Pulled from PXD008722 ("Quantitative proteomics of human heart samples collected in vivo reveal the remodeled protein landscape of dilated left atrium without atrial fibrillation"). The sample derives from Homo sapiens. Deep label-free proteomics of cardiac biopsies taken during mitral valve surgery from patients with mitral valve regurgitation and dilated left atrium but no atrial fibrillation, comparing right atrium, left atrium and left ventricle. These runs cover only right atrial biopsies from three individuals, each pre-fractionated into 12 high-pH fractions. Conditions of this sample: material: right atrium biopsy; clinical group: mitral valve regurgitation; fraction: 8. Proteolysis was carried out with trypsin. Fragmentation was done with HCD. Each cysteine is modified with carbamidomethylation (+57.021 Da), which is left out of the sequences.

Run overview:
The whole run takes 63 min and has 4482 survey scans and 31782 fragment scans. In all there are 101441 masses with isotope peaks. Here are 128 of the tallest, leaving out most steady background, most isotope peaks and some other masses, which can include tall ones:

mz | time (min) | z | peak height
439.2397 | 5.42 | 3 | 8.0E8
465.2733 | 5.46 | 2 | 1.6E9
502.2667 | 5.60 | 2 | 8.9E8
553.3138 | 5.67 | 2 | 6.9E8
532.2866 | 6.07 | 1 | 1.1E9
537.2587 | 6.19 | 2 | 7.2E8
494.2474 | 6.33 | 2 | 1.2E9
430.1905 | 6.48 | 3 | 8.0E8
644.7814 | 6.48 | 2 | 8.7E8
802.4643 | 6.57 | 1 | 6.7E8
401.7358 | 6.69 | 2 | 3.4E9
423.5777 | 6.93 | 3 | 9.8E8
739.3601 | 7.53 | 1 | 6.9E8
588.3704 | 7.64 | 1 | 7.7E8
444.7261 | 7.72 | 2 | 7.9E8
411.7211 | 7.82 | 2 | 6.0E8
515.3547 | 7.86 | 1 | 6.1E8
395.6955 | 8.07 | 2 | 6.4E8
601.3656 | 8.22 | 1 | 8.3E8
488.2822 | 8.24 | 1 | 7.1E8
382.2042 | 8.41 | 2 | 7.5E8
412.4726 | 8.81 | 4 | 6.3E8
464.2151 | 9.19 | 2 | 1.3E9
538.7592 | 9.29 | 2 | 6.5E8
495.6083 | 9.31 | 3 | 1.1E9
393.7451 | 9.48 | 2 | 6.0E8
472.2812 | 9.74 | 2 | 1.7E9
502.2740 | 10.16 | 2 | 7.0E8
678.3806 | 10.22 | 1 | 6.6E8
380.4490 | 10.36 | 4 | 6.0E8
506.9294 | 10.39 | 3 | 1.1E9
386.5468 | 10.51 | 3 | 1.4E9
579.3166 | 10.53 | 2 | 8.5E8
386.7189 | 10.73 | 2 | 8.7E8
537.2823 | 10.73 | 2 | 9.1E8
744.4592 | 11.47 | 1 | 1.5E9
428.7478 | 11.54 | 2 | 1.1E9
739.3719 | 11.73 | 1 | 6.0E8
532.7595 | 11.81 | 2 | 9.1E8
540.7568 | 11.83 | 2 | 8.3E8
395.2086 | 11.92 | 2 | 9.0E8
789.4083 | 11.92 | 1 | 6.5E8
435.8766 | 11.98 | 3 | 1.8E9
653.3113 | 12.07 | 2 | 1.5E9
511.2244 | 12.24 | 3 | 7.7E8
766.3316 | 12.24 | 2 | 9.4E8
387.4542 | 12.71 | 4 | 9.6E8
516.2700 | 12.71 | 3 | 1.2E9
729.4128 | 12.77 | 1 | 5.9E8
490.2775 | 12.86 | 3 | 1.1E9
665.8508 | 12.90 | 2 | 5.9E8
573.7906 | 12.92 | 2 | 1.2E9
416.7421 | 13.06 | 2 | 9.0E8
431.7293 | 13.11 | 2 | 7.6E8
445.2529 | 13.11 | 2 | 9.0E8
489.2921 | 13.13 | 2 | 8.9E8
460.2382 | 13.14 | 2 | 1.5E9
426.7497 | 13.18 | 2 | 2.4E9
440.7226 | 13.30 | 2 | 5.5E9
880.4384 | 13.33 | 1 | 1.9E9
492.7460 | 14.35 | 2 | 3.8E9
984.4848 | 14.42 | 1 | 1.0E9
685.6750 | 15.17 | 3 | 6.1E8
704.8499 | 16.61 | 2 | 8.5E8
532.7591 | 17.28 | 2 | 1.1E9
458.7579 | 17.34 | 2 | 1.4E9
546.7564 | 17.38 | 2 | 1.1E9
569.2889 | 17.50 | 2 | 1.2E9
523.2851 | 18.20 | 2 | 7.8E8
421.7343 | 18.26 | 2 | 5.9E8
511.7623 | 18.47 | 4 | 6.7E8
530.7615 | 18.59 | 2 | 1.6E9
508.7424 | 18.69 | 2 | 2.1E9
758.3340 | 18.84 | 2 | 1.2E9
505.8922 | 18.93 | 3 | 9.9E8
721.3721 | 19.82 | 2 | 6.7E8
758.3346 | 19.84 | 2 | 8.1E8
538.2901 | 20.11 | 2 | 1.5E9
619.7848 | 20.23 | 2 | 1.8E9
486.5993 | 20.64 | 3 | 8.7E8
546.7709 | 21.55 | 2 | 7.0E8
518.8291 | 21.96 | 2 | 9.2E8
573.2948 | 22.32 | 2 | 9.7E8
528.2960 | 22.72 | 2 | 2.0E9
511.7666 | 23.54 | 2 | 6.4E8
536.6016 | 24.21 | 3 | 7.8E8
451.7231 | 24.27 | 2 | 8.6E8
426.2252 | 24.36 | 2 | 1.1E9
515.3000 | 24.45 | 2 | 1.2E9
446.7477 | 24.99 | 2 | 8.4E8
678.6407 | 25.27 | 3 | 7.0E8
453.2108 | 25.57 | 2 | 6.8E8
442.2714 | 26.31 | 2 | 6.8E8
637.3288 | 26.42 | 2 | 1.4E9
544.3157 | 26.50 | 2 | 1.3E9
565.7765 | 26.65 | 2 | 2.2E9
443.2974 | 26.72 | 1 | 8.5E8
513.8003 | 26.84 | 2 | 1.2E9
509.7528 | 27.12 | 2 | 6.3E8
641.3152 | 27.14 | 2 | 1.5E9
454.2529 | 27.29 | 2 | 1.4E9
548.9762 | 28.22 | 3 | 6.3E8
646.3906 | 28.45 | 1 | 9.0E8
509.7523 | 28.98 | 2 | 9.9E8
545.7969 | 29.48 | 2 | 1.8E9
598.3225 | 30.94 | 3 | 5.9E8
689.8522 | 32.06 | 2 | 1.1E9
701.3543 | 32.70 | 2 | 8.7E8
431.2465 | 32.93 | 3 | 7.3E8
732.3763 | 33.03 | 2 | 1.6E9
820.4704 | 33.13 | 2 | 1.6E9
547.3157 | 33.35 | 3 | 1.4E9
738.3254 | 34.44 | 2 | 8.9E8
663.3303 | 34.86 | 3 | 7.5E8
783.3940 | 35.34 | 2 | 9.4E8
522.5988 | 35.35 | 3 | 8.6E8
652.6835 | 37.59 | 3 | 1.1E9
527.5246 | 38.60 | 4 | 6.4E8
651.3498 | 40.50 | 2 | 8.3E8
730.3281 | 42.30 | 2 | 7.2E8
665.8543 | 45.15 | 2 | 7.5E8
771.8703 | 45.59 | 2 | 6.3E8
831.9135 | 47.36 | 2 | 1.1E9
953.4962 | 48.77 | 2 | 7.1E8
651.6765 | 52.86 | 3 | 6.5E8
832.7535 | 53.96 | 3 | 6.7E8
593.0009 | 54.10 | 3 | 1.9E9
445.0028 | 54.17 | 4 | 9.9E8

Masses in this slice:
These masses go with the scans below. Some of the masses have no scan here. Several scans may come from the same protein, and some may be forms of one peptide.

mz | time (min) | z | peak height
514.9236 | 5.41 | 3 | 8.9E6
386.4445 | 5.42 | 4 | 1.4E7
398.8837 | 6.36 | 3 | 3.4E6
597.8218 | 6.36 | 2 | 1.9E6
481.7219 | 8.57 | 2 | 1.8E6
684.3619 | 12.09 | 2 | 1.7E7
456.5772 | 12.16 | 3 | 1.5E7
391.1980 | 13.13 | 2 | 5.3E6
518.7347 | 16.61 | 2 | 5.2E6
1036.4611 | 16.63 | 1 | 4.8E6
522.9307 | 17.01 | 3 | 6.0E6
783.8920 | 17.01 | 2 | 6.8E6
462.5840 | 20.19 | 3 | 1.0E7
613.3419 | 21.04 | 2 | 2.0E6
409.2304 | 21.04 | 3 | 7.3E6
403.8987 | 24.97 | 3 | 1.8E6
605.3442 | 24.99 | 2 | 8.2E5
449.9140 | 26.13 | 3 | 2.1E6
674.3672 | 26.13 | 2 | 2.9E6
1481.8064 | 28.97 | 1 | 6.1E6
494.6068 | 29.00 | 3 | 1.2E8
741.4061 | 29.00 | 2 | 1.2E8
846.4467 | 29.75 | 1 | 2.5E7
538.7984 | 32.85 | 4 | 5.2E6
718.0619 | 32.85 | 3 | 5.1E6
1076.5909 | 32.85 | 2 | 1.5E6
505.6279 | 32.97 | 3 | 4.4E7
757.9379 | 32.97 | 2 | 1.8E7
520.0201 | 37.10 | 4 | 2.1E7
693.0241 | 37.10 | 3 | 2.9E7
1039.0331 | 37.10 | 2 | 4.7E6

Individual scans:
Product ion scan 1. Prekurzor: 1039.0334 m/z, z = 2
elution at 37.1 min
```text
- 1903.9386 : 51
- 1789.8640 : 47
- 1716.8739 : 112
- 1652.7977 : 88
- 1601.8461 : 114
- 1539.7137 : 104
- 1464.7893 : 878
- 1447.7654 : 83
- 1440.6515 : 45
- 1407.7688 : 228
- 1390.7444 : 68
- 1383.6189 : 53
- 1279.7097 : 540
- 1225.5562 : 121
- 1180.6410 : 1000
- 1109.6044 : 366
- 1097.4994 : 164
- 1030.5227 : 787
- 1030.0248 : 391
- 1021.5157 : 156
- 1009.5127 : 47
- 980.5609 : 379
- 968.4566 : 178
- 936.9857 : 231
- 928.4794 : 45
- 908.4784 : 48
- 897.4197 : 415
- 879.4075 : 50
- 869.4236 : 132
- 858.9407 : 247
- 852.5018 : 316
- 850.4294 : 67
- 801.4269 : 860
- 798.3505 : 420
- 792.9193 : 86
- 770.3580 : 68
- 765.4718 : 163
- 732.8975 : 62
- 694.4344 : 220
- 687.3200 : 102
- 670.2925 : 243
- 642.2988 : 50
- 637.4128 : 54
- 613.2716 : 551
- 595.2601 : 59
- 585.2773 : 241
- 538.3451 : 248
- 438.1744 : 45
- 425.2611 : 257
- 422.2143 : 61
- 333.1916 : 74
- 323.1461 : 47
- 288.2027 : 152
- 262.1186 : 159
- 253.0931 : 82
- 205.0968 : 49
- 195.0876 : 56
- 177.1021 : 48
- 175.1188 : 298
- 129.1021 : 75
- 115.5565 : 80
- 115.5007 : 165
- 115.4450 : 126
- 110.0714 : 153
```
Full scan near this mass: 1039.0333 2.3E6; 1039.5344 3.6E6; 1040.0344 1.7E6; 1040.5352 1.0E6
Top candidate: GFGVDHGQVAEQSAGVLHLR
Estimated confidence: 99%
Source protein: Malonyl-CoA decarboxylase, mitochondrial (MLYCD, O95822)
Peak annotations: 110.0714 is imm. H, 175.1188 is y1, 177.1021 is a2, 195.0876 is internal-HG, 205.0968 is b2, 253.0931 is internal-DH, 262.1186 is b3, 288.2027 is y2, 323.1461 is internal-HGQ, 422.2143 is internal-HGQV, 425.2611 is y3, 438.1744 is internal-DHGQ, 538.3451 is y4, 585.2773 is a6, 595.2601 is b6-H2O, 613.2716 is b6, 637.4128 is y5, 642.2988 is a7, 670.2925 is b7, 694.4344 is y6, 732.8975 is y14 2+, 765.4718 is y7, 770.3580 is b16 2+, 792.9193 is y15-NH3 2+, 798.3505 is b8, 801.4269 is y15 2+, 850.4294 is y16-NH3 2+, 852.5018 is y8, 858.9407 is y16 2+, 869.4236 is a9, 879.4075 is b9-H2O, 897.4197 is b9, 908.4784 is y17 2+, 928.4794 is y18-NH3 2+, 936.9857 is y18 2+, 968.4566 is b10, 980.5609 is y9, 1030.0248 is precursor-H2O 2+, 1030.5227 is precursor-NH3 2+, 1097.4994 is b11, 1109.6044 is y10, 1180.6410 is y11, 1225.5562 is b12, 1279.7097 is y12, 1383.6189 is b14, 1390.7444 is y13-NH3, 1407.7688 is y13, 1440.6515 is b15, 1447.7654 is y14-NH3, 1464.7893 is y14, 1539.7137 is b16, 1601.8461 is y15, 1652.7977 is b17, 1716.8739 is y16, 1789.8640 is b18

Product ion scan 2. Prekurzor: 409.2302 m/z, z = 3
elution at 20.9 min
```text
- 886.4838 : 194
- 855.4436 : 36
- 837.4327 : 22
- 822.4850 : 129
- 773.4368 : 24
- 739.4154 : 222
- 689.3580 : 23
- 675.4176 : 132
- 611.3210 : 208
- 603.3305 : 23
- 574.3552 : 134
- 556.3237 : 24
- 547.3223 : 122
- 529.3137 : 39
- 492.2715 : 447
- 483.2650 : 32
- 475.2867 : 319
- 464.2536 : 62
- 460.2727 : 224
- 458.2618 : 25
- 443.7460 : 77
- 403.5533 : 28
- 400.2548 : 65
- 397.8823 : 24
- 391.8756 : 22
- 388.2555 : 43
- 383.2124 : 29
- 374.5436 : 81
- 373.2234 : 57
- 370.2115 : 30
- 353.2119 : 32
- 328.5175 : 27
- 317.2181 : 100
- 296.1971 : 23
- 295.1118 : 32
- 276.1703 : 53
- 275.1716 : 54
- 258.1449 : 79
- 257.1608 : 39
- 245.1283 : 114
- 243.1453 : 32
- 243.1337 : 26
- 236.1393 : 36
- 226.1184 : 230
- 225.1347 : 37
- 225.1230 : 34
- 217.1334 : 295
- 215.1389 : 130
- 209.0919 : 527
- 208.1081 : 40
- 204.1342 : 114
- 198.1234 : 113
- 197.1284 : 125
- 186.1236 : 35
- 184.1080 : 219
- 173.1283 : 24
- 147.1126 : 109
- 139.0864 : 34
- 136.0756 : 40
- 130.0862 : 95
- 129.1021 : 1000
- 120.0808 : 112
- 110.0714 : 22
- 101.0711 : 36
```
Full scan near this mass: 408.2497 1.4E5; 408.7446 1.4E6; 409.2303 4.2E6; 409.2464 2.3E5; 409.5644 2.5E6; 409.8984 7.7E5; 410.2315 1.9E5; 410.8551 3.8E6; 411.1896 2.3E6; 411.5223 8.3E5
Top candidate: NKPFKFM[Oxidation]LGK
Estimated confidence: 99%
Source protein: Peptidyl-prolyl cis-trans isomerase FKBP1A (FKBP1A, P62942) (or a close relative)
Peak annotations: 120.0808 is imm. F, 129.1021 is y1-H2O, 130.0862 is y1-NH3, 147.1126 is y1, 186.1236 is y2-H2O, 204.1342 is y2, 225.1347 is b2-H2O, 226.1184 is b2-NH3, 243.1453 is b2, 317.2181 is y3, 328.5175 is y8 3+, 370.2115 is y6 2+, 373.2234 is internal-KPF, 400.2548 is y4-CH4SO, 403.5533 is precursor-NH3 3+, 443.7460 is y7 2+, 460.2727 is y8-CH4SO 2+, 464.2536 is y4, 492.2715 is y8 2+, 547.3223 is y5-CH4SO, 556.3237 is y9 2+, 611.3210 is y5, 675.4176 is y6-CH4SO, 739.4154 is y6, 822.4850 is y7-CH4SO, 886.4838 is y7

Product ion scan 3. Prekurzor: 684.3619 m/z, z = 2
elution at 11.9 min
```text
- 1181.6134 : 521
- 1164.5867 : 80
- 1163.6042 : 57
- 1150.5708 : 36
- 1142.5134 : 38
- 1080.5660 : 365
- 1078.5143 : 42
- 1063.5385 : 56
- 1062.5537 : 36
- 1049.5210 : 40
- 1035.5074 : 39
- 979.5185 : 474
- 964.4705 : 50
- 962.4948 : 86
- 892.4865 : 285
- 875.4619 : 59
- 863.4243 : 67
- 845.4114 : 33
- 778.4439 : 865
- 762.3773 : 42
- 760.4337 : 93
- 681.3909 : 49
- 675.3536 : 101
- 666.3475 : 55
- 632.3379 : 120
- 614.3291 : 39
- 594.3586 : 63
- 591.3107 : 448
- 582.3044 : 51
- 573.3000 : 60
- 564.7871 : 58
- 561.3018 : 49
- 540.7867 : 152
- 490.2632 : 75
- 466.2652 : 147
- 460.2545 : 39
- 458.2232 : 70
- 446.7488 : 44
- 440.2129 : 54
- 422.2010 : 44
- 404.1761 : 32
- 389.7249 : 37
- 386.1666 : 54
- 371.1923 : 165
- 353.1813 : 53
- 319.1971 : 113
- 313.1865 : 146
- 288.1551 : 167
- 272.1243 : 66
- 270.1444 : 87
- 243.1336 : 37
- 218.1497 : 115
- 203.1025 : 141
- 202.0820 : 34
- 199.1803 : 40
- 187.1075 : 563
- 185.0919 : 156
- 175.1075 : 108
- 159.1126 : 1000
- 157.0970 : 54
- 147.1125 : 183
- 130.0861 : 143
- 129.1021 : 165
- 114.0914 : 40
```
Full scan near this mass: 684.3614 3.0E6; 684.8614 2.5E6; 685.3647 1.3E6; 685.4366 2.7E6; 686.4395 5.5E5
Top candidate: SVTTSNPSKFTAK
Estimated confidence: 99%
Source protein: Cysteine and glycine-rich protein 3 (CSRP3, P50461)
Peak annotations: 129.1021 is y1-H2O, 130.0861 is y1-NH3, 147.1125 is y1, 157.0970 is internal-PS-CO, 159.1126 is a2, 175.1075 is internal-TT-CO, 185.0919 is internal-PS, 187.1075 is b2, 202.0820 is internal-SN, 203.1025 is internal-TT, 218.1497 is y2, 270.1444 is b3-H2O, 288.1551 is b3, 313.1865 is internal-PSK, 319.1971 is y3, 371.1923 is b4-H2O, 386.1666 is internal-SNPS, 389.7249 is y7 2+, 404.1761 is internal-TTSN, 446.7488 is y8 2+, 458.2232 is b5-H2O, 460.2545 is internal-PSKF, 466.2652 is y4, 490.2632 is y9 2+, 540.7867 is y10 2+, 561.3018 is internal-PSKFT, 582.3044 is y11-H2O 2+, 591.3107 is y11 2+, 594.3586 is y5, 632.3379 is internal-PSKFTA, 675.3536 is precursor-H2O 2+, 681.3909 is y6, 760.4337 is y7-H2O, 778.4439 is y7, 875.4619 is y8-NH3, 892.4865 is y8, 962.4948 is y9-NH3, 979.5185 is y9, 1049.5210 is b10, 1062.5537 is y10-H2O, 1063.5385 is y10-NH3, 1080.5660 is y10, 1150.5708 is b11, 1163.6042 is y11-H2O, 1164.5867 is y11-NH3, 1181.6134 is y11

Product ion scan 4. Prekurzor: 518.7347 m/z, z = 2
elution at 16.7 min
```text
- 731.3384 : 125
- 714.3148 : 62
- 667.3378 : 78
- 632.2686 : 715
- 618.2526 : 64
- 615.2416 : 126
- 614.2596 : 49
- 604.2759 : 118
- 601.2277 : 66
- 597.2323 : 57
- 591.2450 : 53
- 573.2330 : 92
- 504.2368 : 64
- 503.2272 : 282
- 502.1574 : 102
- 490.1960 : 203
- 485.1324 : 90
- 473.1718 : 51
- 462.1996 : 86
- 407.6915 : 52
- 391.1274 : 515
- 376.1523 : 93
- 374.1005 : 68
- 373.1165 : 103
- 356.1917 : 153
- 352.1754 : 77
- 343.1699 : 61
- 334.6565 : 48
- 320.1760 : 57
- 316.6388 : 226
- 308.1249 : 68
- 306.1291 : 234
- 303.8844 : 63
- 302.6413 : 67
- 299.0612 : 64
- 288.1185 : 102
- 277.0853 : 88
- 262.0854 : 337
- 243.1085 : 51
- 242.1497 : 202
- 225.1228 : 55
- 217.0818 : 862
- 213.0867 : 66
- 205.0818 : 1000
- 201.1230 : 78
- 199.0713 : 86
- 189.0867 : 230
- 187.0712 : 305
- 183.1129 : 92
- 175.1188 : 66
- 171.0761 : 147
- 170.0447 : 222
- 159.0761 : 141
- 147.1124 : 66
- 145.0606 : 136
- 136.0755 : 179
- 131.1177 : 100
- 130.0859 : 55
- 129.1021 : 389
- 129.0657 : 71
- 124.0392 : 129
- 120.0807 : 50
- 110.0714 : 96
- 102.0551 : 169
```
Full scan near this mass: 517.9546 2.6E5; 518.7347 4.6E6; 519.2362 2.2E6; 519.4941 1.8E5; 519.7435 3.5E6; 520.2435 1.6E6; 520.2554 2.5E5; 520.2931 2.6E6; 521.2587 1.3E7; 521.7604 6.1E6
Top candidate: LQNM[Oxidation]EVTDA
Estimated confidence: 99%
Source protein: Serine--tRNA ligase, cytoplasmic (SARS1, P49591)
Peak annotations: 102.0551 is imm. E, 187.0712 is y2-H2O, 205.0818 is y2, 225.1228 is b2-NH3, 242.1497 is b2, 288.1185 is y3-H2O, 306.1291 is y3, 356.1917 is b3, 373.1165 is internal-NM[Oxidation]E-H2O, 376.1523 is internal-M[Oxidation]EV, 391.1274 is internal-NM[Oxidation]E, 490.1960 is internal-NM[Oxidation]EV, 503.2272 is b4, 604.2759 is a5, 614.2596 is b5-H2O, 615.2416 is b5-NH3, 632.2686 is b5, 667.3378 is b6-CH4SO, 714.3148 is b6-NH3, 731.3384 is b6

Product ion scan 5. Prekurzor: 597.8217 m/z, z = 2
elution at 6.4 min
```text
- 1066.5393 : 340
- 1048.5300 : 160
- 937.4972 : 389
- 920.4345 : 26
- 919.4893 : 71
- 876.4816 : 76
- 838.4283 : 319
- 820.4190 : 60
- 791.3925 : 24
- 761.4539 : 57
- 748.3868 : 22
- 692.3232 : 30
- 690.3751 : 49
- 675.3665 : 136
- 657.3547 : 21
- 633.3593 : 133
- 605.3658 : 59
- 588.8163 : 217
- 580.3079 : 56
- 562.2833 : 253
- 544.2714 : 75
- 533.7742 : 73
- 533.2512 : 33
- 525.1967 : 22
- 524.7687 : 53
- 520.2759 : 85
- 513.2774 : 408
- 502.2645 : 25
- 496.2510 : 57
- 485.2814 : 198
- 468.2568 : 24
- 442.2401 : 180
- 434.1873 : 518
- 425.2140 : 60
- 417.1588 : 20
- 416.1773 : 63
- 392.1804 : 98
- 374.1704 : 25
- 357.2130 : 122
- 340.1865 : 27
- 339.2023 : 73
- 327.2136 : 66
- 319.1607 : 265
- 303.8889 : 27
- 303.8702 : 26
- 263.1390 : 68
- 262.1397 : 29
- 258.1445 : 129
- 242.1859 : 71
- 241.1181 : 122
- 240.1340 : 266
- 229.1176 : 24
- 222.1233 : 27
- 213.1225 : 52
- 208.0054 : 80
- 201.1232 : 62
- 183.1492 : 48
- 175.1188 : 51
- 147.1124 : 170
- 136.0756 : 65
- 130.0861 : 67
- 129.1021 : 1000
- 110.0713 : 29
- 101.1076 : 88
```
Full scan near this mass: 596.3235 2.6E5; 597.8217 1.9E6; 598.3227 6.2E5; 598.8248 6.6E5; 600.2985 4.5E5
Top candidate: KEVYIKN[Deamidated]GDK
Estimated confidence: 99%
Source protein: Complement factor B (CFB, P00751)
Peak annotations: 101.1076 is a1, 129.1021 is y1-H2O, 130.0861 is y1-NH3, 136.0756 is imm. Y, 147.1124 is y1, 201.1232 is internal-EV-CO, 229.1176 is internal-EV, 240.1340 is b2-H2O, 241.1181 is b2-NH3, 242.1859 is internal-IK, 258.1445 is b2, 262.1397 is y2, 263.1390 is internal-VY, 319.1607 is y3, 339.2023 is b3-H2O, 340.1865 is b3-NH3, 357.2130 is b3, 374.1704 is internal-EVY-H2O, 392.1804 is internal-EVY, 416.1773 is y4-H2O, 417.1588 is y4-NH3, 434.1873 is y4, 502.2645 is b4-H2O, 520.2759 is b4, 524.7687 is b9 2+, 533.7742 is y9 2+, 544.2714 is y5-H2O, 562.2833 is y5, 588.8163 is precursor-H2O 2+, 605.3658 is a5, 633.3593 is b5, 657.3547 is y6-H2O, 675.3665 is y6, 761.4539 is b6, 820.4190 is y7-H2O, 838.4283 is y7, 876.4816 is b7, 919.4893 is y8-H2O, 937.4972 is y8, 1048.5300 is b9, 1066.5393 is y9

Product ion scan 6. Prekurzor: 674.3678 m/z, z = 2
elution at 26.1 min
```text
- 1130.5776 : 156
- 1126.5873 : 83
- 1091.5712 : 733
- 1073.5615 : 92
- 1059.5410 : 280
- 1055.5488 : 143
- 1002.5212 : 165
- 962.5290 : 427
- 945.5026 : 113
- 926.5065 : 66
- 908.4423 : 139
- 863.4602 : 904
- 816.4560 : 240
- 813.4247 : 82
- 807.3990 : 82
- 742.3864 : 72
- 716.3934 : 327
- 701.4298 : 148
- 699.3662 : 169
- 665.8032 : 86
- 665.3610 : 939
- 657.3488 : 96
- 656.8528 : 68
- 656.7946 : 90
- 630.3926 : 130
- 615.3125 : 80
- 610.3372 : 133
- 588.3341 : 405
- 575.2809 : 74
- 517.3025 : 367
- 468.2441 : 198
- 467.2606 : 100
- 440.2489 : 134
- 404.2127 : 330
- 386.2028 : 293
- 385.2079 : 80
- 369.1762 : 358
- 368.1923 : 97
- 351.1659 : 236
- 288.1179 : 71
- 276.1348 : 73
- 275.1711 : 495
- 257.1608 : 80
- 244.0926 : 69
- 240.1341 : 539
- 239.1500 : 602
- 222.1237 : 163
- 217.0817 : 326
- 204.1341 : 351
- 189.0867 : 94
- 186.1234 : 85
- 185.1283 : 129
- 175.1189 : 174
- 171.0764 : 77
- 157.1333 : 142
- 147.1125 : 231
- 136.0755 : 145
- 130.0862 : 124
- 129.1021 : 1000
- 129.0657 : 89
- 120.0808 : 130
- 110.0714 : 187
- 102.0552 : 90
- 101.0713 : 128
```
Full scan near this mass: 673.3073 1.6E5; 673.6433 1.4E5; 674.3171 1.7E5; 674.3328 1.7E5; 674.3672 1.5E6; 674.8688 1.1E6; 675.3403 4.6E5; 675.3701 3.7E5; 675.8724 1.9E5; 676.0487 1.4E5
Top candidate: QKEVFQALEAGK
Estimated confidence: 99%
Source protein: Xin actin-binding repeat-containing protein 1 (XIRP1, Q702N8)
Peak annotations: 101.0713 is a1, 102.0552 is imm. E, 120.0808 is imm. F, 129.0657 is internal-AG, 129.1021 is y1-H2O, 130.0862 is y1-NH3, 147.1125 is y1, 157.1333 is internal-AL-CO, 185.1283 is internal-AL, 186.1234 is y2-H2O, 204.1341 is y2, 239.1500 is b2-H2O, 240.1341 is b2-NH3, 257.1608 is b2, 275.1711 is y3, 276.1348 is internal-FQ, 368.1923 is b3-H2O, 369.1762 is b3-NH3, 385.2079 is internal-ALEA, 386.2028 is b3, 404.2127 is y4, 467.2606 is b4-H2O, 468.2441 is b4-NH3, 517.3025 is y5, 588.3341 is y6, 610.3372 is y11 2+, 615.3125 is b5-NH3, 665.3610 is precursor-H2O 2+, 699.3662 is y7-NH3, 716.3934 is y7, 742.3864 is b6-H2O, 813.4247 is b7-H2O, 863.4602 is y8, 926.5065 is b8-H2O, 945.5026 is y9-NH3, 962.5290 is y9, 1055.5488 is b9-H2O, 1073.5615 is b9, 1091.5712 is y10, 1126.5873 is b10-H2O
Another precursor seems to contribute: TDAGGEDAILQTR (2+), giving 175.1189 is y1, 217.0817 is b2, 288.1179 is b3, 630.3926 is y5, 701.4298 is y6, 816.4560 is y7, 1002.5212 is y9, 1059.5410 is y10, 1130.5776 is y11

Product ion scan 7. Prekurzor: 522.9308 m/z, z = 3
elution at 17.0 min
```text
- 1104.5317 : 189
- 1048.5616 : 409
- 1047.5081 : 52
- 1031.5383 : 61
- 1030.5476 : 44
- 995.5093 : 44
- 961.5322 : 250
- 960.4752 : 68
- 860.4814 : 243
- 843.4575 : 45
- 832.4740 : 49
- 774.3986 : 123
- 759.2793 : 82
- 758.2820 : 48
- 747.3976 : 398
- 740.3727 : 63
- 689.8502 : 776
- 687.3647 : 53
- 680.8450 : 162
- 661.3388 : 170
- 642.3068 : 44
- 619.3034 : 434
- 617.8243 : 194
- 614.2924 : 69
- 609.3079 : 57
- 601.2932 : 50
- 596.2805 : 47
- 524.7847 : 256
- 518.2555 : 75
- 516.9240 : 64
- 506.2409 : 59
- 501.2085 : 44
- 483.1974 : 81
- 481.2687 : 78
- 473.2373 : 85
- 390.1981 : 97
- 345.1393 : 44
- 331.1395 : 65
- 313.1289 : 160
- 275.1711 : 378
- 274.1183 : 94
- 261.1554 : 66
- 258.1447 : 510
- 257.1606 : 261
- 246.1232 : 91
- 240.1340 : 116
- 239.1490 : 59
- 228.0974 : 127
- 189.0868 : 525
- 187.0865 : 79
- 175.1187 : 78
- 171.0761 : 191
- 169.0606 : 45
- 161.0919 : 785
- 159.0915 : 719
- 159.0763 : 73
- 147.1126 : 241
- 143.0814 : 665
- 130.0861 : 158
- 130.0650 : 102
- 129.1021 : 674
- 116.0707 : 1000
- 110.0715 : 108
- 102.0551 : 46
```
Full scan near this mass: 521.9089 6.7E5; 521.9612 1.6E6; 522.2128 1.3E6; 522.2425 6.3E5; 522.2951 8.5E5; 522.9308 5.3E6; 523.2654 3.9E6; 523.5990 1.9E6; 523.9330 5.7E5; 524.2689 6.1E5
Top candidate: STGSWSTLKTQDQK
Estimated confidence: 99%
Source protein: Complement factor B (CFB, P00751)
Peak annotations: 129.1021 is y1-H2O, 130.0861 is y1-NH3, 147.1126 is y1, 159.0763 is internal-TG, 159.0915 is imm. W, 161.0919 is a2, 171.0761 is b2-H2O, 187.0865 is y3-NH3 2+, 189.0868 is b2, 228.0974 is b3-H2O, 246.1232 is internal-SW-CO, 257.1606 is y2-H2O, 258.1447 is y2-NH3, 274.1183 is internal-SW, 275.1711 is y2, 313.1289 is internal-GSW-H2O, 331.1395 is internal-GSW, 345.1393 is internal-TQD, 390.1981 is y3, 473.2373 is internal-KTQD, 481.2687 is y8 2+, 501.2085 is b5-H2O, 516.9240 is precursor-H2O 3+, 518.2555 is y4, 524.7847 is y9 2+, 601.2932 is y5-H2O, 609.3079 is y10-NH3 2+, 617.8243 is y10 2+, 619.3034 is y5, 661.3388 is y11 2+, 680.8450 is y12-H2O 2+, 689.8502 is y12 2+, 740.3727 is y13 2+, 747.3976 is y6, 843.4575 is y7-NH3, 860.4814 is y7, 961.5322 is y8, 1030.5476 is y9-H2O, 1031.5383 is y9-NH3, 1048.5616 is y9

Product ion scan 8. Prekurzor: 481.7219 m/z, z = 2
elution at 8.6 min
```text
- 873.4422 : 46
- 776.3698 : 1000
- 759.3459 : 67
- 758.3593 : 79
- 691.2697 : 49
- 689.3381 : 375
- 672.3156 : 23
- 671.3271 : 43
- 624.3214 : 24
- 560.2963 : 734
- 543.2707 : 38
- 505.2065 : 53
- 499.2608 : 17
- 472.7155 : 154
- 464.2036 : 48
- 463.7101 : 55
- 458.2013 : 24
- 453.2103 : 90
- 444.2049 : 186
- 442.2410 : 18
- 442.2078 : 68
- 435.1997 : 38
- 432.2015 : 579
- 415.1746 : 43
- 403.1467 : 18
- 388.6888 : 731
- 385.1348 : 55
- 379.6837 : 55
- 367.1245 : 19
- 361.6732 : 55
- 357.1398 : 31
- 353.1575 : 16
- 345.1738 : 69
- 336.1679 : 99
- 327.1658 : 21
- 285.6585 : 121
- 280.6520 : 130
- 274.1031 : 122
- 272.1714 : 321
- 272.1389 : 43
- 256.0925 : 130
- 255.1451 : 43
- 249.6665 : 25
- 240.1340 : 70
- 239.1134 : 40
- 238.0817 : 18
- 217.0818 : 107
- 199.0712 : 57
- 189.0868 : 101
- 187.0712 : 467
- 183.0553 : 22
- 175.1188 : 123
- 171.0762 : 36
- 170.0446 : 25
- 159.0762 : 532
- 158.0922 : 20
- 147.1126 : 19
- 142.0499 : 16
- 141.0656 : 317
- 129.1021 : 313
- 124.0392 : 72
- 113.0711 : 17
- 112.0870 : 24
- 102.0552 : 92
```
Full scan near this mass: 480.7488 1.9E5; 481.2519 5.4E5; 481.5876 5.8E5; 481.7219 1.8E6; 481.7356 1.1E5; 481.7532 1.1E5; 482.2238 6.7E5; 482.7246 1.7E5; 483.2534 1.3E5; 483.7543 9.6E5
Top candidate: GESEKCPR
Estimated confidence: 99%
Source protein: Cysteine and glycine-rich protein 3 (CSRP3, P50461)
Peak annotations: 102.0552 is imm. E, 112.0870 is imm. R-NH3, 158.0922 is y1-NH3, 159.0762 is a2, 175.1188 is y1, 187.0712 is b2, 189.0868 is internal-ES-CO, 199.0712 is internal-ES-H2O, 217.0818 is internal-ES, 255.1451 is y2-NH3, 256.0925 is b3-H2O, 272.1389 is y4-NH3 2+, 272.1714 is y2, 274.1031 is b3, 280.6520 is y4 2+, 336.1679 is y5-H2O 2+, 345.1738 is y5 2+, 379.6837 is y6-H2O 2+, 385.1348 is b4-H2O, 388.6888 is y6 2+, 403.1467 is b4, 415.1746 is y3-NH3, 432.2015 is y3, 444.2049 is y7-H2O 2+, 453.2103 is y7 2+, 472.7155 is precursor-H2O 2+, 505.2065 is internal-SEKC, 543.2707 is y4-NH3, 560.2963 is y4, 671.3271 is y5-H2O, 672.3156 is y5-NH3, 689.3381 is y5, 691.2697 is b6, 758.3593 is y6-H2O, 759.3459 is y6-NH3, 776.3698 is y6

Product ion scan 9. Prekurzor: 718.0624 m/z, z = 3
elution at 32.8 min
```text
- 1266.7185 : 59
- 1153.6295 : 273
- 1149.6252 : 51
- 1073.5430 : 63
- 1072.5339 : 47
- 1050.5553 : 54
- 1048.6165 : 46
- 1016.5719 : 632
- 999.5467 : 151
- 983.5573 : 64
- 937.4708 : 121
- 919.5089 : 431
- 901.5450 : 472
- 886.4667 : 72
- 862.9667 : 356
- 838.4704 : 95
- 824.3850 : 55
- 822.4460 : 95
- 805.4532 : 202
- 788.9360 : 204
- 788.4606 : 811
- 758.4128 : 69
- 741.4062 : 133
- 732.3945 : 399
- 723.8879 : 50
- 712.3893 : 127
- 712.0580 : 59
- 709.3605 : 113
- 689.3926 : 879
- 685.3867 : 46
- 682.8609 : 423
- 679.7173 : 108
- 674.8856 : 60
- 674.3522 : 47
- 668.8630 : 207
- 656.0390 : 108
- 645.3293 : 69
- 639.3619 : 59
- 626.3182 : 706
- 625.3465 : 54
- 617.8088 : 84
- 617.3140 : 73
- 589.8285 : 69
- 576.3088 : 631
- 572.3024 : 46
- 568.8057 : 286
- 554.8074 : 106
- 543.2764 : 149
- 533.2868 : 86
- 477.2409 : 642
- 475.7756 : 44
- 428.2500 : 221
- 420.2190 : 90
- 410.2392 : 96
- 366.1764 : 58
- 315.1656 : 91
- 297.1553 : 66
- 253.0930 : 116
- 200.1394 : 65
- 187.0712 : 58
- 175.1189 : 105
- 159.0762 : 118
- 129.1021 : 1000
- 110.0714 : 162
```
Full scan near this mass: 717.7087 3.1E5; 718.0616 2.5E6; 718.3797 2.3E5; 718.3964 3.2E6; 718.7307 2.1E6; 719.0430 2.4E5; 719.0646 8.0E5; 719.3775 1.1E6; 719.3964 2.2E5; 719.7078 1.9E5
Top candidate: DAKLDKSQIHDIVLVGGSTR
Estimated confidence: 99%
Source protein: Heat shock cognate 71 kDa protein (HSPA8, P11142)
Peak annotations: 110.0714 is imm. H, 159.0762 is a2, 175.1189 is y1, 187.0712 is b2, 200.1394 is internal-AK, 253.0930 is internal-HD, 297.1553 is b3-H2O, 315.1656 is b3, 366.1764 is internal-IHD, 410.2392 is b4-H2O, 420.2190 is y4, 428.2500 is b4, 477.2409 is y5, 543.2764 is b5, 568.8057 is b10 2+, 576.3088 is y6, 617.3140 is b11-H2O 2+, 617.8088 is b11-NH3 2+, 625.3465 is y12-NH3 2+, 626.3182 is b11 2+, 656.0390 is y18 3+, 674.3522 is b12-NH3 2+, 679.7173 is y19 3+, 682.8609 is b12 2+, 689.3926 is y7, 712.0580 is precursor-H2O 3+, 712.3893 is precursor-NH3 3+, 723.8879 is b13-NH3 2+, 732.3945 is b13 2+, 741.4062 is y14 2+, 788.4606 is y8, 788.9360 is b14 2+, 805.4532 is y15 2+, 838.4704 is b15 2+, 862.9667 is y16 2+, 886.4667 is b8, 901.5450 is y9, 919.5089 is y17 2+, 983.5573 is y18 2+, 999.5467 is b9, 1016.5719 is y10, 1153.6295 is y11, 1266.7185 is y12

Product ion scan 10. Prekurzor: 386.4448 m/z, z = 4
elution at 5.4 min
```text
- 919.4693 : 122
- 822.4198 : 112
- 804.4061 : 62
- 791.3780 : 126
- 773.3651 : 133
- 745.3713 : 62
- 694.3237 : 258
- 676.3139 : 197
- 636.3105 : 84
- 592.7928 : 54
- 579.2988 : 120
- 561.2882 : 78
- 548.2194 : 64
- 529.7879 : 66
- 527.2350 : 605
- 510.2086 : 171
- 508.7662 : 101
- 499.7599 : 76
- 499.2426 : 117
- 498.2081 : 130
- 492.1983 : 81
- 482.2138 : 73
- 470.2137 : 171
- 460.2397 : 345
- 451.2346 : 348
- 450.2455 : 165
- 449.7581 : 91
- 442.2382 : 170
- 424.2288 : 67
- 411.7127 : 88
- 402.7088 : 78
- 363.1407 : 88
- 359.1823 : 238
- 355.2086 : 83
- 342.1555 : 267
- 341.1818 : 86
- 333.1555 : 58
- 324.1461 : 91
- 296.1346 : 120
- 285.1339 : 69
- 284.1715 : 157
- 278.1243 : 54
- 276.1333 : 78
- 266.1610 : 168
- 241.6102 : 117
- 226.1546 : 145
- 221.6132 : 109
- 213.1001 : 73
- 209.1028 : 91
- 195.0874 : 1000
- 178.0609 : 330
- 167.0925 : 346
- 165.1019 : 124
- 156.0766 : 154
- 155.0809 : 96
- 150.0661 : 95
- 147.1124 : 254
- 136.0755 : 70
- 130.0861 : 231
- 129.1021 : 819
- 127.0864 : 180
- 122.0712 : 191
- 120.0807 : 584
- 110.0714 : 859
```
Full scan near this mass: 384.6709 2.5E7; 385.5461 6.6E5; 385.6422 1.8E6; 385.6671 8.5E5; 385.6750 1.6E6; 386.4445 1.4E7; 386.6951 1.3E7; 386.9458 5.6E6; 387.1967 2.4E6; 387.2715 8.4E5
Top candidate: GHFQGPPKDHSAHK
Estimated confidence: 99%
Source protein: Xin actin-binding repeat-containing protein 1 (XIRP1, Q702N8)
Peak annotations: 110.0714 is imm. H, 120.0807 is imm. F, 127.0864 is internal-GP-CO, 129.1021 is y1-H2O, 130.0861 is y1-NH3, 147.1124 is y1, 155.0809 is internal-GP, 167.0925 is a2, 195.0874 is b2, 209.1028 is internal-AH, 226.1546 is internal-PK, 266.1610 is y2-H2O, 276.1333 is internal-FQ, 278.1243 is internal-HSA-H2O, 284.1715 is y2, 285.1339 is internal-HF, 296.1346 is internal-HSA, 324.1461 is b3-H2O, 333.1555 is internal-FQG, 341.1818 is internal-PKD, 342.1555 is b3, 355.2086 is y3, 402.7088 is y7-H2O 2+, 411.7127 is y7 2+, 424.2288 is y4-H2O, 442.2382 is y4, 451.2346 is y8-H2O 2+, 460.2397 is y8 2+, 470.2137 is b4, 499.2426 is a5, 499.7599 is y9-H2O 2+, 508.7662 is y9 2+, 510.2086 is b5-NH3, 527.2350 is b5, 561.2882 is y5-H2O, 579.2988 is y5, 592.7928 is y11-NH3 2+, 636.3105 is internal-PKDHSA, 676.3139 is y6-H2O, 694.3237 is y6, 804.4061 is y7-H2O, 822.4198 is y7, 919.4693 is y8

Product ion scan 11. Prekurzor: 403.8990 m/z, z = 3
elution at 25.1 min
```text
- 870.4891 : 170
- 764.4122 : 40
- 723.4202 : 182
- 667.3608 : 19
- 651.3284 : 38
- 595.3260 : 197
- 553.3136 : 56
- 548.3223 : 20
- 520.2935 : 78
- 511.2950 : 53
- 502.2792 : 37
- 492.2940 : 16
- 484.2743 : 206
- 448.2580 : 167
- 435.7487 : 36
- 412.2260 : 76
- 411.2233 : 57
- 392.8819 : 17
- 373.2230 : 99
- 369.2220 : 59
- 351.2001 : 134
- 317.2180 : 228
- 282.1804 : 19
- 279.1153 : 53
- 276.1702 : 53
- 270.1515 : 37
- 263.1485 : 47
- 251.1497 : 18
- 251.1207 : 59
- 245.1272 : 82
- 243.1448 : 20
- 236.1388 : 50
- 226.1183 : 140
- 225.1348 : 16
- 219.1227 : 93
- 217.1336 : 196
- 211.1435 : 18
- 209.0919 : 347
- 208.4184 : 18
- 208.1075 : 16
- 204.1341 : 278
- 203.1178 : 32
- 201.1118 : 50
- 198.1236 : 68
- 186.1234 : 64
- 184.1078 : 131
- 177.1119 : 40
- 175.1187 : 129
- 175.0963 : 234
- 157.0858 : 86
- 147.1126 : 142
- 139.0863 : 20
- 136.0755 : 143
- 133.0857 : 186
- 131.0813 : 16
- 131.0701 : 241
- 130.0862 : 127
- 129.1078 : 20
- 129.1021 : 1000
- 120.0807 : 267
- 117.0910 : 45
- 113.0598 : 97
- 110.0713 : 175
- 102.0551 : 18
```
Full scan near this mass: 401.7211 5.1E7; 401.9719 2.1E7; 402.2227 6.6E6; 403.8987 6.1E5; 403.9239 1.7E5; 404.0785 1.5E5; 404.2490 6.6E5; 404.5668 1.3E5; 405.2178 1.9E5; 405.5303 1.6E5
Compared with scan 2, this peptide measures about 15.99 Da lighter. Recurring here: scan 2's b2, y1, y2 and y3. Moved by the same mass, divided by the ion's charge: scan 2's y4 to 448.2580, y5 to 595.3260, y6 to 723.4202, y7 to 870.4891, y7 2+ to 435.7487.
Top candidate: NKPFKFMLGK
Estimated confidence: 99%
Source protein: Peptidyl-prolyl cis-trans isomerase FKBP1A (FKBP1A, P62942) (or a close relative)
Peak annotations: 120.0807 is imm. F, 129.1021 is y1-H2O, 130.0862 is y1-NH3, 147.1126 is y1, 186.1234 is y2-H2O, 204.1341 is y2, 225.1348 is b2-H2O, 226.1183 is b2-NH3, 243.1448 is b2, 317.2180 is y3, 373.2230 is internal-KPF, 435.7487 is y7 2+, 448.2580 is y4, 484.2743 is y8 2+, 520.2935 is internal-PFKF, 548.3223 is y9 2+, 595.3260 is y5, 651.3284 is internal-PFKFM, 723.4202 is y6, 764.4122 is internal-PFKFML, 870.4891 is y7

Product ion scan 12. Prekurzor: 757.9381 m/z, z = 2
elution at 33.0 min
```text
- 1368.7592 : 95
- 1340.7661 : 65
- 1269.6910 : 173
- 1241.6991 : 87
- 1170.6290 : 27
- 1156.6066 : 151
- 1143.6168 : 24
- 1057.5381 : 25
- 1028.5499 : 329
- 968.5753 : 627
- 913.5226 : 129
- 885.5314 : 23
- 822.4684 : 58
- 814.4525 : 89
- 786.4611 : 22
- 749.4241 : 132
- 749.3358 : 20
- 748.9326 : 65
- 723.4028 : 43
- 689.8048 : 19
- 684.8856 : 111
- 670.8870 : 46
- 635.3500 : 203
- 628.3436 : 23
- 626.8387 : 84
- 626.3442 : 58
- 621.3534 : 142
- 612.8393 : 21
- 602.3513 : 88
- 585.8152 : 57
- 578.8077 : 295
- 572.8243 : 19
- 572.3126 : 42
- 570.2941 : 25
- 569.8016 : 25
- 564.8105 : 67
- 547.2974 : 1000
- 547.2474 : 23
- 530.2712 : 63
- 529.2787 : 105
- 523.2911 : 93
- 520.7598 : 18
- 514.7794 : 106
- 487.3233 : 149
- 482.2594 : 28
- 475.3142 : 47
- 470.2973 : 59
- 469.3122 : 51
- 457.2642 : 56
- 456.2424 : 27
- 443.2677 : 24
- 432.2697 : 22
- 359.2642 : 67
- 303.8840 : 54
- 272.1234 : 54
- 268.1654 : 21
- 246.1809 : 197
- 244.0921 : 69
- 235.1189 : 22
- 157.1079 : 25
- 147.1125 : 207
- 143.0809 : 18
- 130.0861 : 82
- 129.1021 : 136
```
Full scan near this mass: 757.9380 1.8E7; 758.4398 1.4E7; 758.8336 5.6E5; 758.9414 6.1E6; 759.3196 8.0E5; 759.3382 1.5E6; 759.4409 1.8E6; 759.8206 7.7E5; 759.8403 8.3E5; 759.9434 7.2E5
Top candidate: RFKDPGLVDQLVK
Estimated confidence: 99%
Source protein: Serine--tRNA ligase, cytoplasmic (SARS1, P49591)
Peak annotations: 129.1021 is y1-H2O, 130.0861 is y1-NH3, 147.1125 is y1, 244.0921 is internal-DQ, 246.1809 is y2, 268.1654 is internal-PGL, 359.2642 is y3, 432.2697 is b3, 456.2424 is internal-LVDQ, 457.2642 is b8 2+, 469.3122 is y4-H2O, 470.2973 is y4-NH3, 482.2594 is internal-PGLVD, 487.3233 is y4, 514.7794 is b9 2+, 530.2712 is b4-NH3, 547.2974 is b4, 569.8016 is b10-H2O 2+, 570.2941 is b10-NH3 2+, 578.8077 is b10 2+, 602.3513 is y5, 626.3442 is b5-H2O, 626.8387 is b11-NH3 2+, 635.3500 is b11 2+, 670.8870 is y12-H2O 2+, 684.8856 is b12 2+, 748.9326 is precursor-H2O 2+, 749.4241 is precursor-NH3 2+, 786.4611 is a7, 814.4525 is b7, 885.5314 is a8, 913.5226 is b8, 968.5753 is y9, 1028.5499 is b9, 1156.6066 is b10, 1241.6991 is a11, 1269.6910 is b11, 1340.7661 is y12-H2O, 1368.7592 is b12

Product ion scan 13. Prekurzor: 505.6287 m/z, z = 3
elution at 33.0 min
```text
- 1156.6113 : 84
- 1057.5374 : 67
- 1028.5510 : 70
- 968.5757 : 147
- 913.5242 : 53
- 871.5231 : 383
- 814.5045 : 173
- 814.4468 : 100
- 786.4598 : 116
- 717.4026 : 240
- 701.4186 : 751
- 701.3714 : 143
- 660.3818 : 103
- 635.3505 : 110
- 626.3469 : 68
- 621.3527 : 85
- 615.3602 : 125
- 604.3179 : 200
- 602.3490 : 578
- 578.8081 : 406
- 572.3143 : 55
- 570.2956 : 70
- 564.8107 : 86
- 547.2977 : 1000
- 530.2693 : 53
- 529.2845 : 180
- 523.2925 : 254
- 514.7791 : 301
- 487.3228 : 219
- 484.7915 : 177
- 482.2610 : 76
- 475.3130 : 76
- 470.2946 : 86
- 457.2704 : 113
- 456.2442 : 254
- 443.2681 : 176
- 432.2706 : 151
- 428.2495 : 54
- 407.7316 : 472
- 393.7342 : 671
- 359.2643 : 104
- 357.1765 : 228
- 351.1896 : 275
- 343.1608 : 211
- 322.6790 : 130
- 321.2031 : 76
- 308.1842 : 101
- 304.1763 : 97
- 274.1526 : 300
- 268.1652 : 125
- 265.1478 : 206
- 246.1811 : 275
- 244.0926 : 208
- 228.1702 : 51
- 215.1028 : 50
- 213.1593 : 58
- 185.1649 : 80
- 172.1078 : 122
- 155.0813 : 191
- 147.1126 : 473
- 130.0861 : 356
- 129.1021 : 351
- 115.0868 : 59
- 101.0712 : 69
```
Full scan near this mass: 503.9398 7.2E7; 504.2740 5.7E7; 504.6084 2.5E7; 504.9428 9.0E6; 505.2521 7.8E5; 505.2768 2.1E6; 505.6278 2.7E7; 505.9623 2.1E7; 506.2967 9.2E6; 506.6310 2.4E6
Same neutral mass as scan 12, at another charge and at about the same time. The peaks in common include that scan's b10 2+, b11 2+, y1, y2, y3, y4, y5 and y9.
Top candidate: RFKDPGLVDQLVK
Estimated confidence: 99%
Source protein: Serine--tRNA ligase, cytoplasmic (SARS1, P49591)
Peak annotations: 101.0712 is imm. Q, 129.1021 is y1-H2O, 130.0861 is y1-NH3, 147.1126 is y1, 155.0813 is internal-PG, 185.1649 is internal-LV-CO, 213.1593 is internal-LV, 215.1028 is internal-VD, 228.1702 is y2-H2O, 244.0926 is internal-DQ, 246.1811 is y2, 265.1478 is b4-H2O 2+, 268.1652 is internal-PGL, 274.1526 is b4 2+, 304.1763 is b2, 322.6790 is b5 2+, 343.1608 is internal-VDQ, 351.1896 is b6 2+, 357.1765 is internal-DQL, 359.2643 is y3, 407.7316 is b7 2+, 432.2706 is b3, 456.2442 is internal-LVDQ, 457.2704 is b8 2+, 470.2946 is y4-NH3, 482.2610 is internal-PGLVD, 484.7915 is y9 2+, 487.3228 is y4, 514.7791 is b9 2+, 529.2845 is b4-H2O, 530.2693 is b4-NH3, 547.2977 is b4, 570.2956 is b10-NH3 2+, 578.8081 is b10 2+, 602.3490 is y5, 635.3505 is b11 2+, 701.3714 is b6, 701.4186 is y6, 814.5045 is y7, 871.5231 is y8, 913.5242 is b8, 968.5757 is y9, 1028.5510 is b9, 1156.6113 is b10

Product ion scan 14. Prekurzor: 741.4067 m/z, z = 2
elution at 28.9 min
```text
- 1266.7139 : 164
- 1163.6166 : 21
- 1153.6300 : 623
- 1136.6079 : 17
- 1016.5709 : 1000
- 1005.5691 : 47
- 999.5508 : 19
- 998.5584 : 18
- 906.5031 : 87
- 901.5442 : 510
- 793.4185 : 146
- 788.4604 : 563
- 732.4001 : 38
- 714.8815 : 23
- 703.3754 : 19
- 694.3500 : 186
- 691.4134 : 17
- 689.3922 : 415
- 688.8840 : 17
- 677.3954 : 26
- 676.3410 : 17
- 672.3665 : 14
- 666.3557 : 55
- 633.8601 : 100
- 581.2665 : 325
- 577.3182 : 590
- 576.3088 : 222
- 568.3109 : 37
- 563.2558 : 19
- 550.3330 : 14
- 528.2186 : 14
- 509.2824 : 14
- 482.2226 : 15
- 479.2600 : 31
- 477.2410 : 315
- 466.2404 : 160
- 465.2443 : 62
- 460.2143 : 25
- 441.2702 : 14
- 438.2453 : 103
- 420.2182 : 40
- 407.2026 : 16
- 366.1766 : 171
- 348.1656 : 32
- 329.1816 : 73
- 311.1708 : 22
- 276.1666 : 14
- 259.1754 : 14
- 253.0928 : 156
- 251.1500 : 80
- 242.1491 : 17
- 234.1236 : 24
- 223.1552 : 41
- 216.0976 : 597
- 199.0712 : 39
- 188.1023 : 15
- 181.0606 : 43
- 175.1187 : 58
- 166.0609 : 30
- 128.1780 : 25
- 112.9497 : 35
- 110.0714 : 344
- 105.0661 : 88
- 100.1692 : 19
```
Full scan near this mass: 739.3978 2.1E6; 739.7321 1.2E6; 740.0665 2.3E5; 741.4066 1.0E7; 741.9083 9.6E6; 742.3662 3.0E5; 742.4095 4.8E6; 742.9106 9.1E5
Compared with scan 9, the neutral mass is about 670.37 Da lighter. Recurring here: that scan's y5, y6, y7, y8, y9, y10, y11 and y12. Moved by the same mass: scan 9's b8 to 216.0976 (b2 here), b9 to 329.1816 (b3 here).
Top candidate: SQIHDIVLVGGSTR
Estimated confidence: 99%
Source protein: Heat shock cognate 71 kDa protein (HSPA8, P11142)
Peak annotations: 110.0714 is imm. H, 175.1187 is y1, 188.1023 is a2, 199.0712 is b2-NH3, 216.0976 is b2, 223.1552 is internal-IH-CO, 242.1491 is internal-QI, 251.1500 is internal-IH, 253.0928 is internal-HD, 276.1666 is y2, 311.1708 is b3-H2O, 329.1816 is b3, 366.1766 is internal-IHD, 420.2182 is y4, 438.2453 is a4, 441.2702 is internal-DIVL, 460.2143 is y5-NH3, 465.2443 is internal-HDIV, 466.2404 is b4, 477.2410 is y5, 479.2600 is internal-IHDI, 563.2558 is b5-H2O, 568.3109 is y11-H2O 2+, 576.3088 is y6, 577.3182 is y11 2+, 581.2665 is b5, 633.8601 is y12 2+, 666.3557 is a6, 672.3665 is y7-NH3, 676.3410 is b6-H2O, 688.8840 is y13-H2O 2+, 689.3922 is y7, 694.3500 is b6, 732.4001 is precursor-H2O 2+, 788.4604 is y8, 793.4185 is b7, 901.5442 is y9, 906.5031 is b8, 998.5584 is y10-H2O, 999.5508 is y10-NH3, 1005.5691 is b9, 1016.5709 is y10, 1136.6079 is y11-NH3, 1153.6300 is y11, 1266.7139 is y12

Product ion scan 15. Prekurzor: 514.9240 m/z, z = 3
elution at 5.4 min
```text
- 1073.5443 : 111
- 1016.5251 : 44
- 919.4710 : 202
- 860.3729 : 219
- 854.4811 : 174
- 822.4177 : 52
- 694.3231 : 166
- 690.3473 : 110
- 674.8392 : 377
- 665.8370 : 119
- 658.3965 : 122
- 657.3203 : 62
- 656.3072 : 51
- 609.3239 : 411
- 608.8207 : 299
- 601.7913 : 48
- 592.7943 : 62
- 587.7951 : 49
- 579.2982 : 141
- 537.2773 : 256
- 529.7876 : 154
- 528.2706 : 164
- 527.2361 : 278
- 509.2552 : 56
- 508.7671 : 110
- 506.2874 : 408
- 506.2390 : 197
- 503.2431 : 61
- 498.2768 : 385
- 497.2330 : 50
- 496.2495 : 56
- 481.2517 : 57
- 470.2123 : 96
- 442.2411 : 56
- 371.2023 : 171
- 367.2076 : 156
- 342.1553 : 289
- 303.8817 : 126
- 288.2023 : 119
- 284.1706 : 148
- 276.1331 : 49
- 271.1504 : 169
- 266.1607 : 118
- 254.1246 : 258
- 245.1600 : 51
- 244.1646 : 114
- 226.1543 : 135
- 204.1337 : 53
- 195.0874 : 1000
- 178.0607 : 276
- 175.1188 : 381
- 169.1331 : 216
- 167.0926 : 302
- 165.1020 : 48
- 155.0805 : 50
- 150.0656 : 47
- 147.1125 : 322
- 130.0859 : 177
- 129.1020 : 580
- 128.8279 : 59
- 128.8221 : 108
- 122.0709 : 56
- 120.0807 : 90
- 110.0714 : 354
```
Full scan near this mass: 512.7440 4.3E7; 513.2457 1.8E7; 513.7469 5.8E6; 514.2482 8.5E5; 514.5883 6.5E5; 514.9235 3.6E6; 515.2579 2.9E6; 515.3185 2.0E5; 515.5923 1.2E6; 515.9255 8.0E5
Same neutral mass as scan 10, at another charge and at about the same time. Shared peaks include scan 10's y1, y2, y4, y5, y6, y7, y8 and y9 2+.
Top candidate: GHFQGPPKDHSAHK
Estimated confidence: 99%
Source protein: Xin actin-binding repeat-containing protein 1 (XIRP1, Q702N8)
Peak annotations: 110.0714 is imm. H, 120.0807 is imm. F, 129.1020 is y1-H2O, 130.0859 is y1-NH3, 147.1125 is y1, 155.0805 is internal-GP, 167.0926 is a2, 195.0874 is b2, 226.1543 is internal-PK, 266.1607 is y2-H2O, 276.1331 is internal-FQ, 284.1706 is y2, 342.1553 is b3, 442.2411 is y4, 470.2123 is b4, 508.7671 is y9 2+, 527.2361 is b5, 528.2706 is y10-H2O 2+, 537.2773 is y10 2+, 579.2982 is y5, 592.7943 is y11-NH3 2+, 665.8370 is y12-H2O 2+, 674.8392 is y12 2+, 694.3231 is y6, 822.4177 is y7, 919.4710 is y8, 1016.5251 is y9, 1073.5443 is y10

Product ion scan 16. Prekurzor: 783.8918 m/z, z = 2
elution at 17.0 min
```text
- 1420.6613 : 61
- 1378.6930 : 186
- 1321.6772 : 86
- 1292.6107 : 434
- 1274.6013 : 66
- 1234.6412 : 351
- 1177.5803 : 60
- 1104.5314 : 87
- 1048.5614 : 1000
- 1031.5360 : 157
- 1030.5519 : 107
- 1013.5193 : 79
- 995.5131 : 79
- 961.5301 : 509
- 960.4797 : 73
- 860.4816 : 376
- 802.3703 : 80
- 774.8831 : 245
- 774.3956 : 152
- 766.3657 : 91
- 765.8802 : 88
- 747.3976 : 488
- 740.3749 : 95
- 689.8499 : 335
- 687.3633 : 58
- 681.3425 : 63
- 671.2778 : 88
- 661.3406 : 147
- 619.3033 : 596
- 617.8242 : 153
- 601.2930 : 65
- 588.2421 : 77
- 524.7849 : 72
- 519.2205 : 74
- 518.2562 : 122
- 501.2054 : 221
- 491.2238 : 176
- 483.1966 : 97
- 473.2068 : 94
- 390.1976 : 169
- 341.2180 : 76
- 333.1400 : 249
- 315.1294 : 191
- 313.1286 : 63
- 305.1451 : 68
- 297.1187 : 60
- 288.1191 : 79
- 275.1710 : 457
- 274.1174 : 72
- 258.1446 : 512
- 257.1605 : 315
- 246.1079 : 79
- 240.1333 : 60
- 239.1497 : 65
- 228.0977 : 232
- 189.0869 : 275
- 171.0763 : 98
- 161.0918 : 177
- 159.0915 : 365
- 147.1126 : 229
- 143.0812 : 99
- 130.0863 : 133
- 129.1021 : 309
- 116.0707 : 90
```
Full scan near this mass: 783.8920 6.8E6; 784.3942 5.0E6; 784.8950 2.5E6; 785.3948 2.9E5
Same neutral mass as scan 7, at another charge and at about the same time. The peaks in common include scan 7's y7, y8, y9, y9 2+, y10 2+, y11 2+, y12 2+ and y13 2+.
Top candidate: STGSWSTLKTQDQK
Estimated confidence: 99%
Source protein: Complement factor B (CFB, P00751)
Peak annotations: 129.1021 is y1-H2O, 130.0863 is y1-NH3, 147.1126 is y1, 159.0915 is imm. W, 161.0918 is a2, 171.0763 is b2-H2O, 189.0869 is b2, 228.0977 is b3-H2O, 246.1079 is b3, 257.1605 is y2-H2O, 258.1446 is y2-NH3, 274.1174 is internal-SW, 275.1710 is y2, 305.1451 is a4, 315.1294 is b4-H2O, 333.1400 is b4, 390.1976 is y3, 491.2238 is a5, 501.2054 is b5-H2O, 518.2562 is y4, 519.2205 is b5, 524.7849 is y9 2+, 588.2421 is b6-H2O, 601.2930 is y5-H2O, 617.8242 is y10 2+, 619.3033 is y5, 661.3406 is y11 2+, 681.3425 is y12-NH3 2+, 689.8499 is y12 2+, 740.3749 is y13 2+, 747.3976 is y6, 774.8831 is precursor-H2O 2+, 802.3703 is b8-H2O, 860.4816 is y7, 961.5301 is y8, 1030.5519 is y9-H2O, 1048.5614 is y9, 1177.5803 is b11, 1234.6412 is y10, 1274.6013 is b12-H2O, 1292.6107 is b12, 1321.6772 is y11, 1378.6930 is y12, 1420.6613 is b13

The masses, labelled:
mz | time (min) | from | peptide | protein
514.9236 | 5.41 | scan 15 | GHFQGPPKDHSAHK | XIRP1
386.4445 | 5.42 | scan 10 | GHFQGPPKDHSAHK | XIRP1
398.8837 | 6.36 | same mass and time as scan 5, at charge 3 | KEVYIKN[Deamidated]GDK | CFB
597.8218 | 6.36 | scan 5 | KEVYIKN[Deamidated]GDK | CFB
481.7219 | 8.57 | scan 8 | GESEKCPR | CSRP3
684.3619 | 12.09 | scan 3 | SVTTSNPSKFTAK | CSRP3
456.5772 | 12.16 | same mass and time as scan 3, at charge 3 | SVTTSNPSKFTAK | CSRP3
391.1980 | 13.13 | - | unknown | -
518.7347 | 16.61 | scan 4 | LQNM[Oxidation]EVTDA | SARS1
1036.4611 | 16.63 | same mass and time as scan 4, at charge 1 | LQNM[Oxidation]EVTDA | SARS1
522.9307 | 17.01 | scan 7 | STGSWSTLKTQDQK | CFB
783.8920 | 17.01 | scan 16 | STGSWSTLKTQDQK | CFB
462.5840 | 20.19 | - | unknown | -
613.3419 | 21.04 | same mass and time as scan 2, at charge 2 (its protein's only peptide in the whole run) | NKPFKFM[Oxidation]LGK | FKBP1A (or a close relative) (rests on one peptide)
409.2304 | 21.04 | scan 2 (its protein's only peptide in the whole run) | NKPFKFM[Oxidation]LGK | FKBP1A (or a close relative) (rests on one peptide)
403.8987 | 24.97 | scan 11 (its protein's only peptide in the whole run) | NKPFKFMLGK | FKBP1A (or a close relative) (rests on one peptide)
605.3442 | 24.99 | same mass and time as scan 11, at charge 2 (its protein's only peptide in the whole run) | NKPFKFMLGK | FKBP1A (or a close relative) (rests on one peptide)
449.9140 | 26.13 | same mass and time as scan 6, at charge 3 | QKEVFQALEAGK | XIRP1
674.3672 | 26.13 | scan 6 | QKEVFQALEAGK | XIRP1
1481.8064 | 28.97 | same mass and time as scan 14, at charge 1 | SQIHDIVLVGGSTR | HSPA8
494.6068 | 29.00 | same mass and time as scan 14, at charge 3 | SQIHDIVLVGGSTR | HSPA8
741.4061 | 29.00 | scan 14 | SQIHDIVLVGGSTR | HSPA8
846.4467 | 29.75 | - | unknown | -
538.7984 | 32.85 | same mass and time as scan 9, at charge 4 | DAKLDKSQIHDIVLVGGSTR | HSPA8
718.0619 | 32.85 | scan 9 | DAKLDKSQIHDIVLVGGSTR | HSPA8
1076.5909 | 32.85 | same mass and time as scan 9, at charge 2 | DAKLDKSQIHDIVLVGGSTR | HSPA8
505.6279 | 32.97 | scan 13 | RFKDPGLVDQLVK | SARS1
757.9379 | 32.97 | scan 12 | RFKDPGLVDQLVK | SARS1
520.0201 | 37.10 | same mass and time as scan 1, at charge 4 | GFGVDHGQVAEQSAGVLHLR | MLYCD
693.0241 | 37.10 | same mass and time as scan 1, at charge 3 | GFGVDHGQVAEQSAGVLHLR | MLYCD
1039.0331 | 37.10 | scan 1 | GFGVDHGQVAEQSAGVLHLR | MLYCD

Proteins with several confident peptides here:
- Scans 3 and 8: 2 peptides of Cysteine and glycine-rich protein 3 (CSRP3, P50461). These scans cover residues 101-113 and 115-122 of its 194 residues.
- Scans 4, 12 and 13: 2 peptides of Serine--tRNA ligase, cytoplasmic (SARS1, P49591). These scans cover residues 26-38 and 506-514 of its 514 residues.
- Scans 5, 7 and 16: 2 peptides of Complement factor B (CFB, P00751). These scans cover residues 78-91 and 643-652 of its 764 residues.
- Scans 6, 10 and 15: 2 peptides of Xin actin-binding repeat-containing protein 1 (XIRP1, Q702N8). These scans cover residues 696-707 and 1572-1585 of its 1843 residues.
- Scans 9 and 14: 2 peptides of Heat shock cognate 71 kDa protein (HSPA8, P11142). These scans cover residues 323-342 of its 646 residues.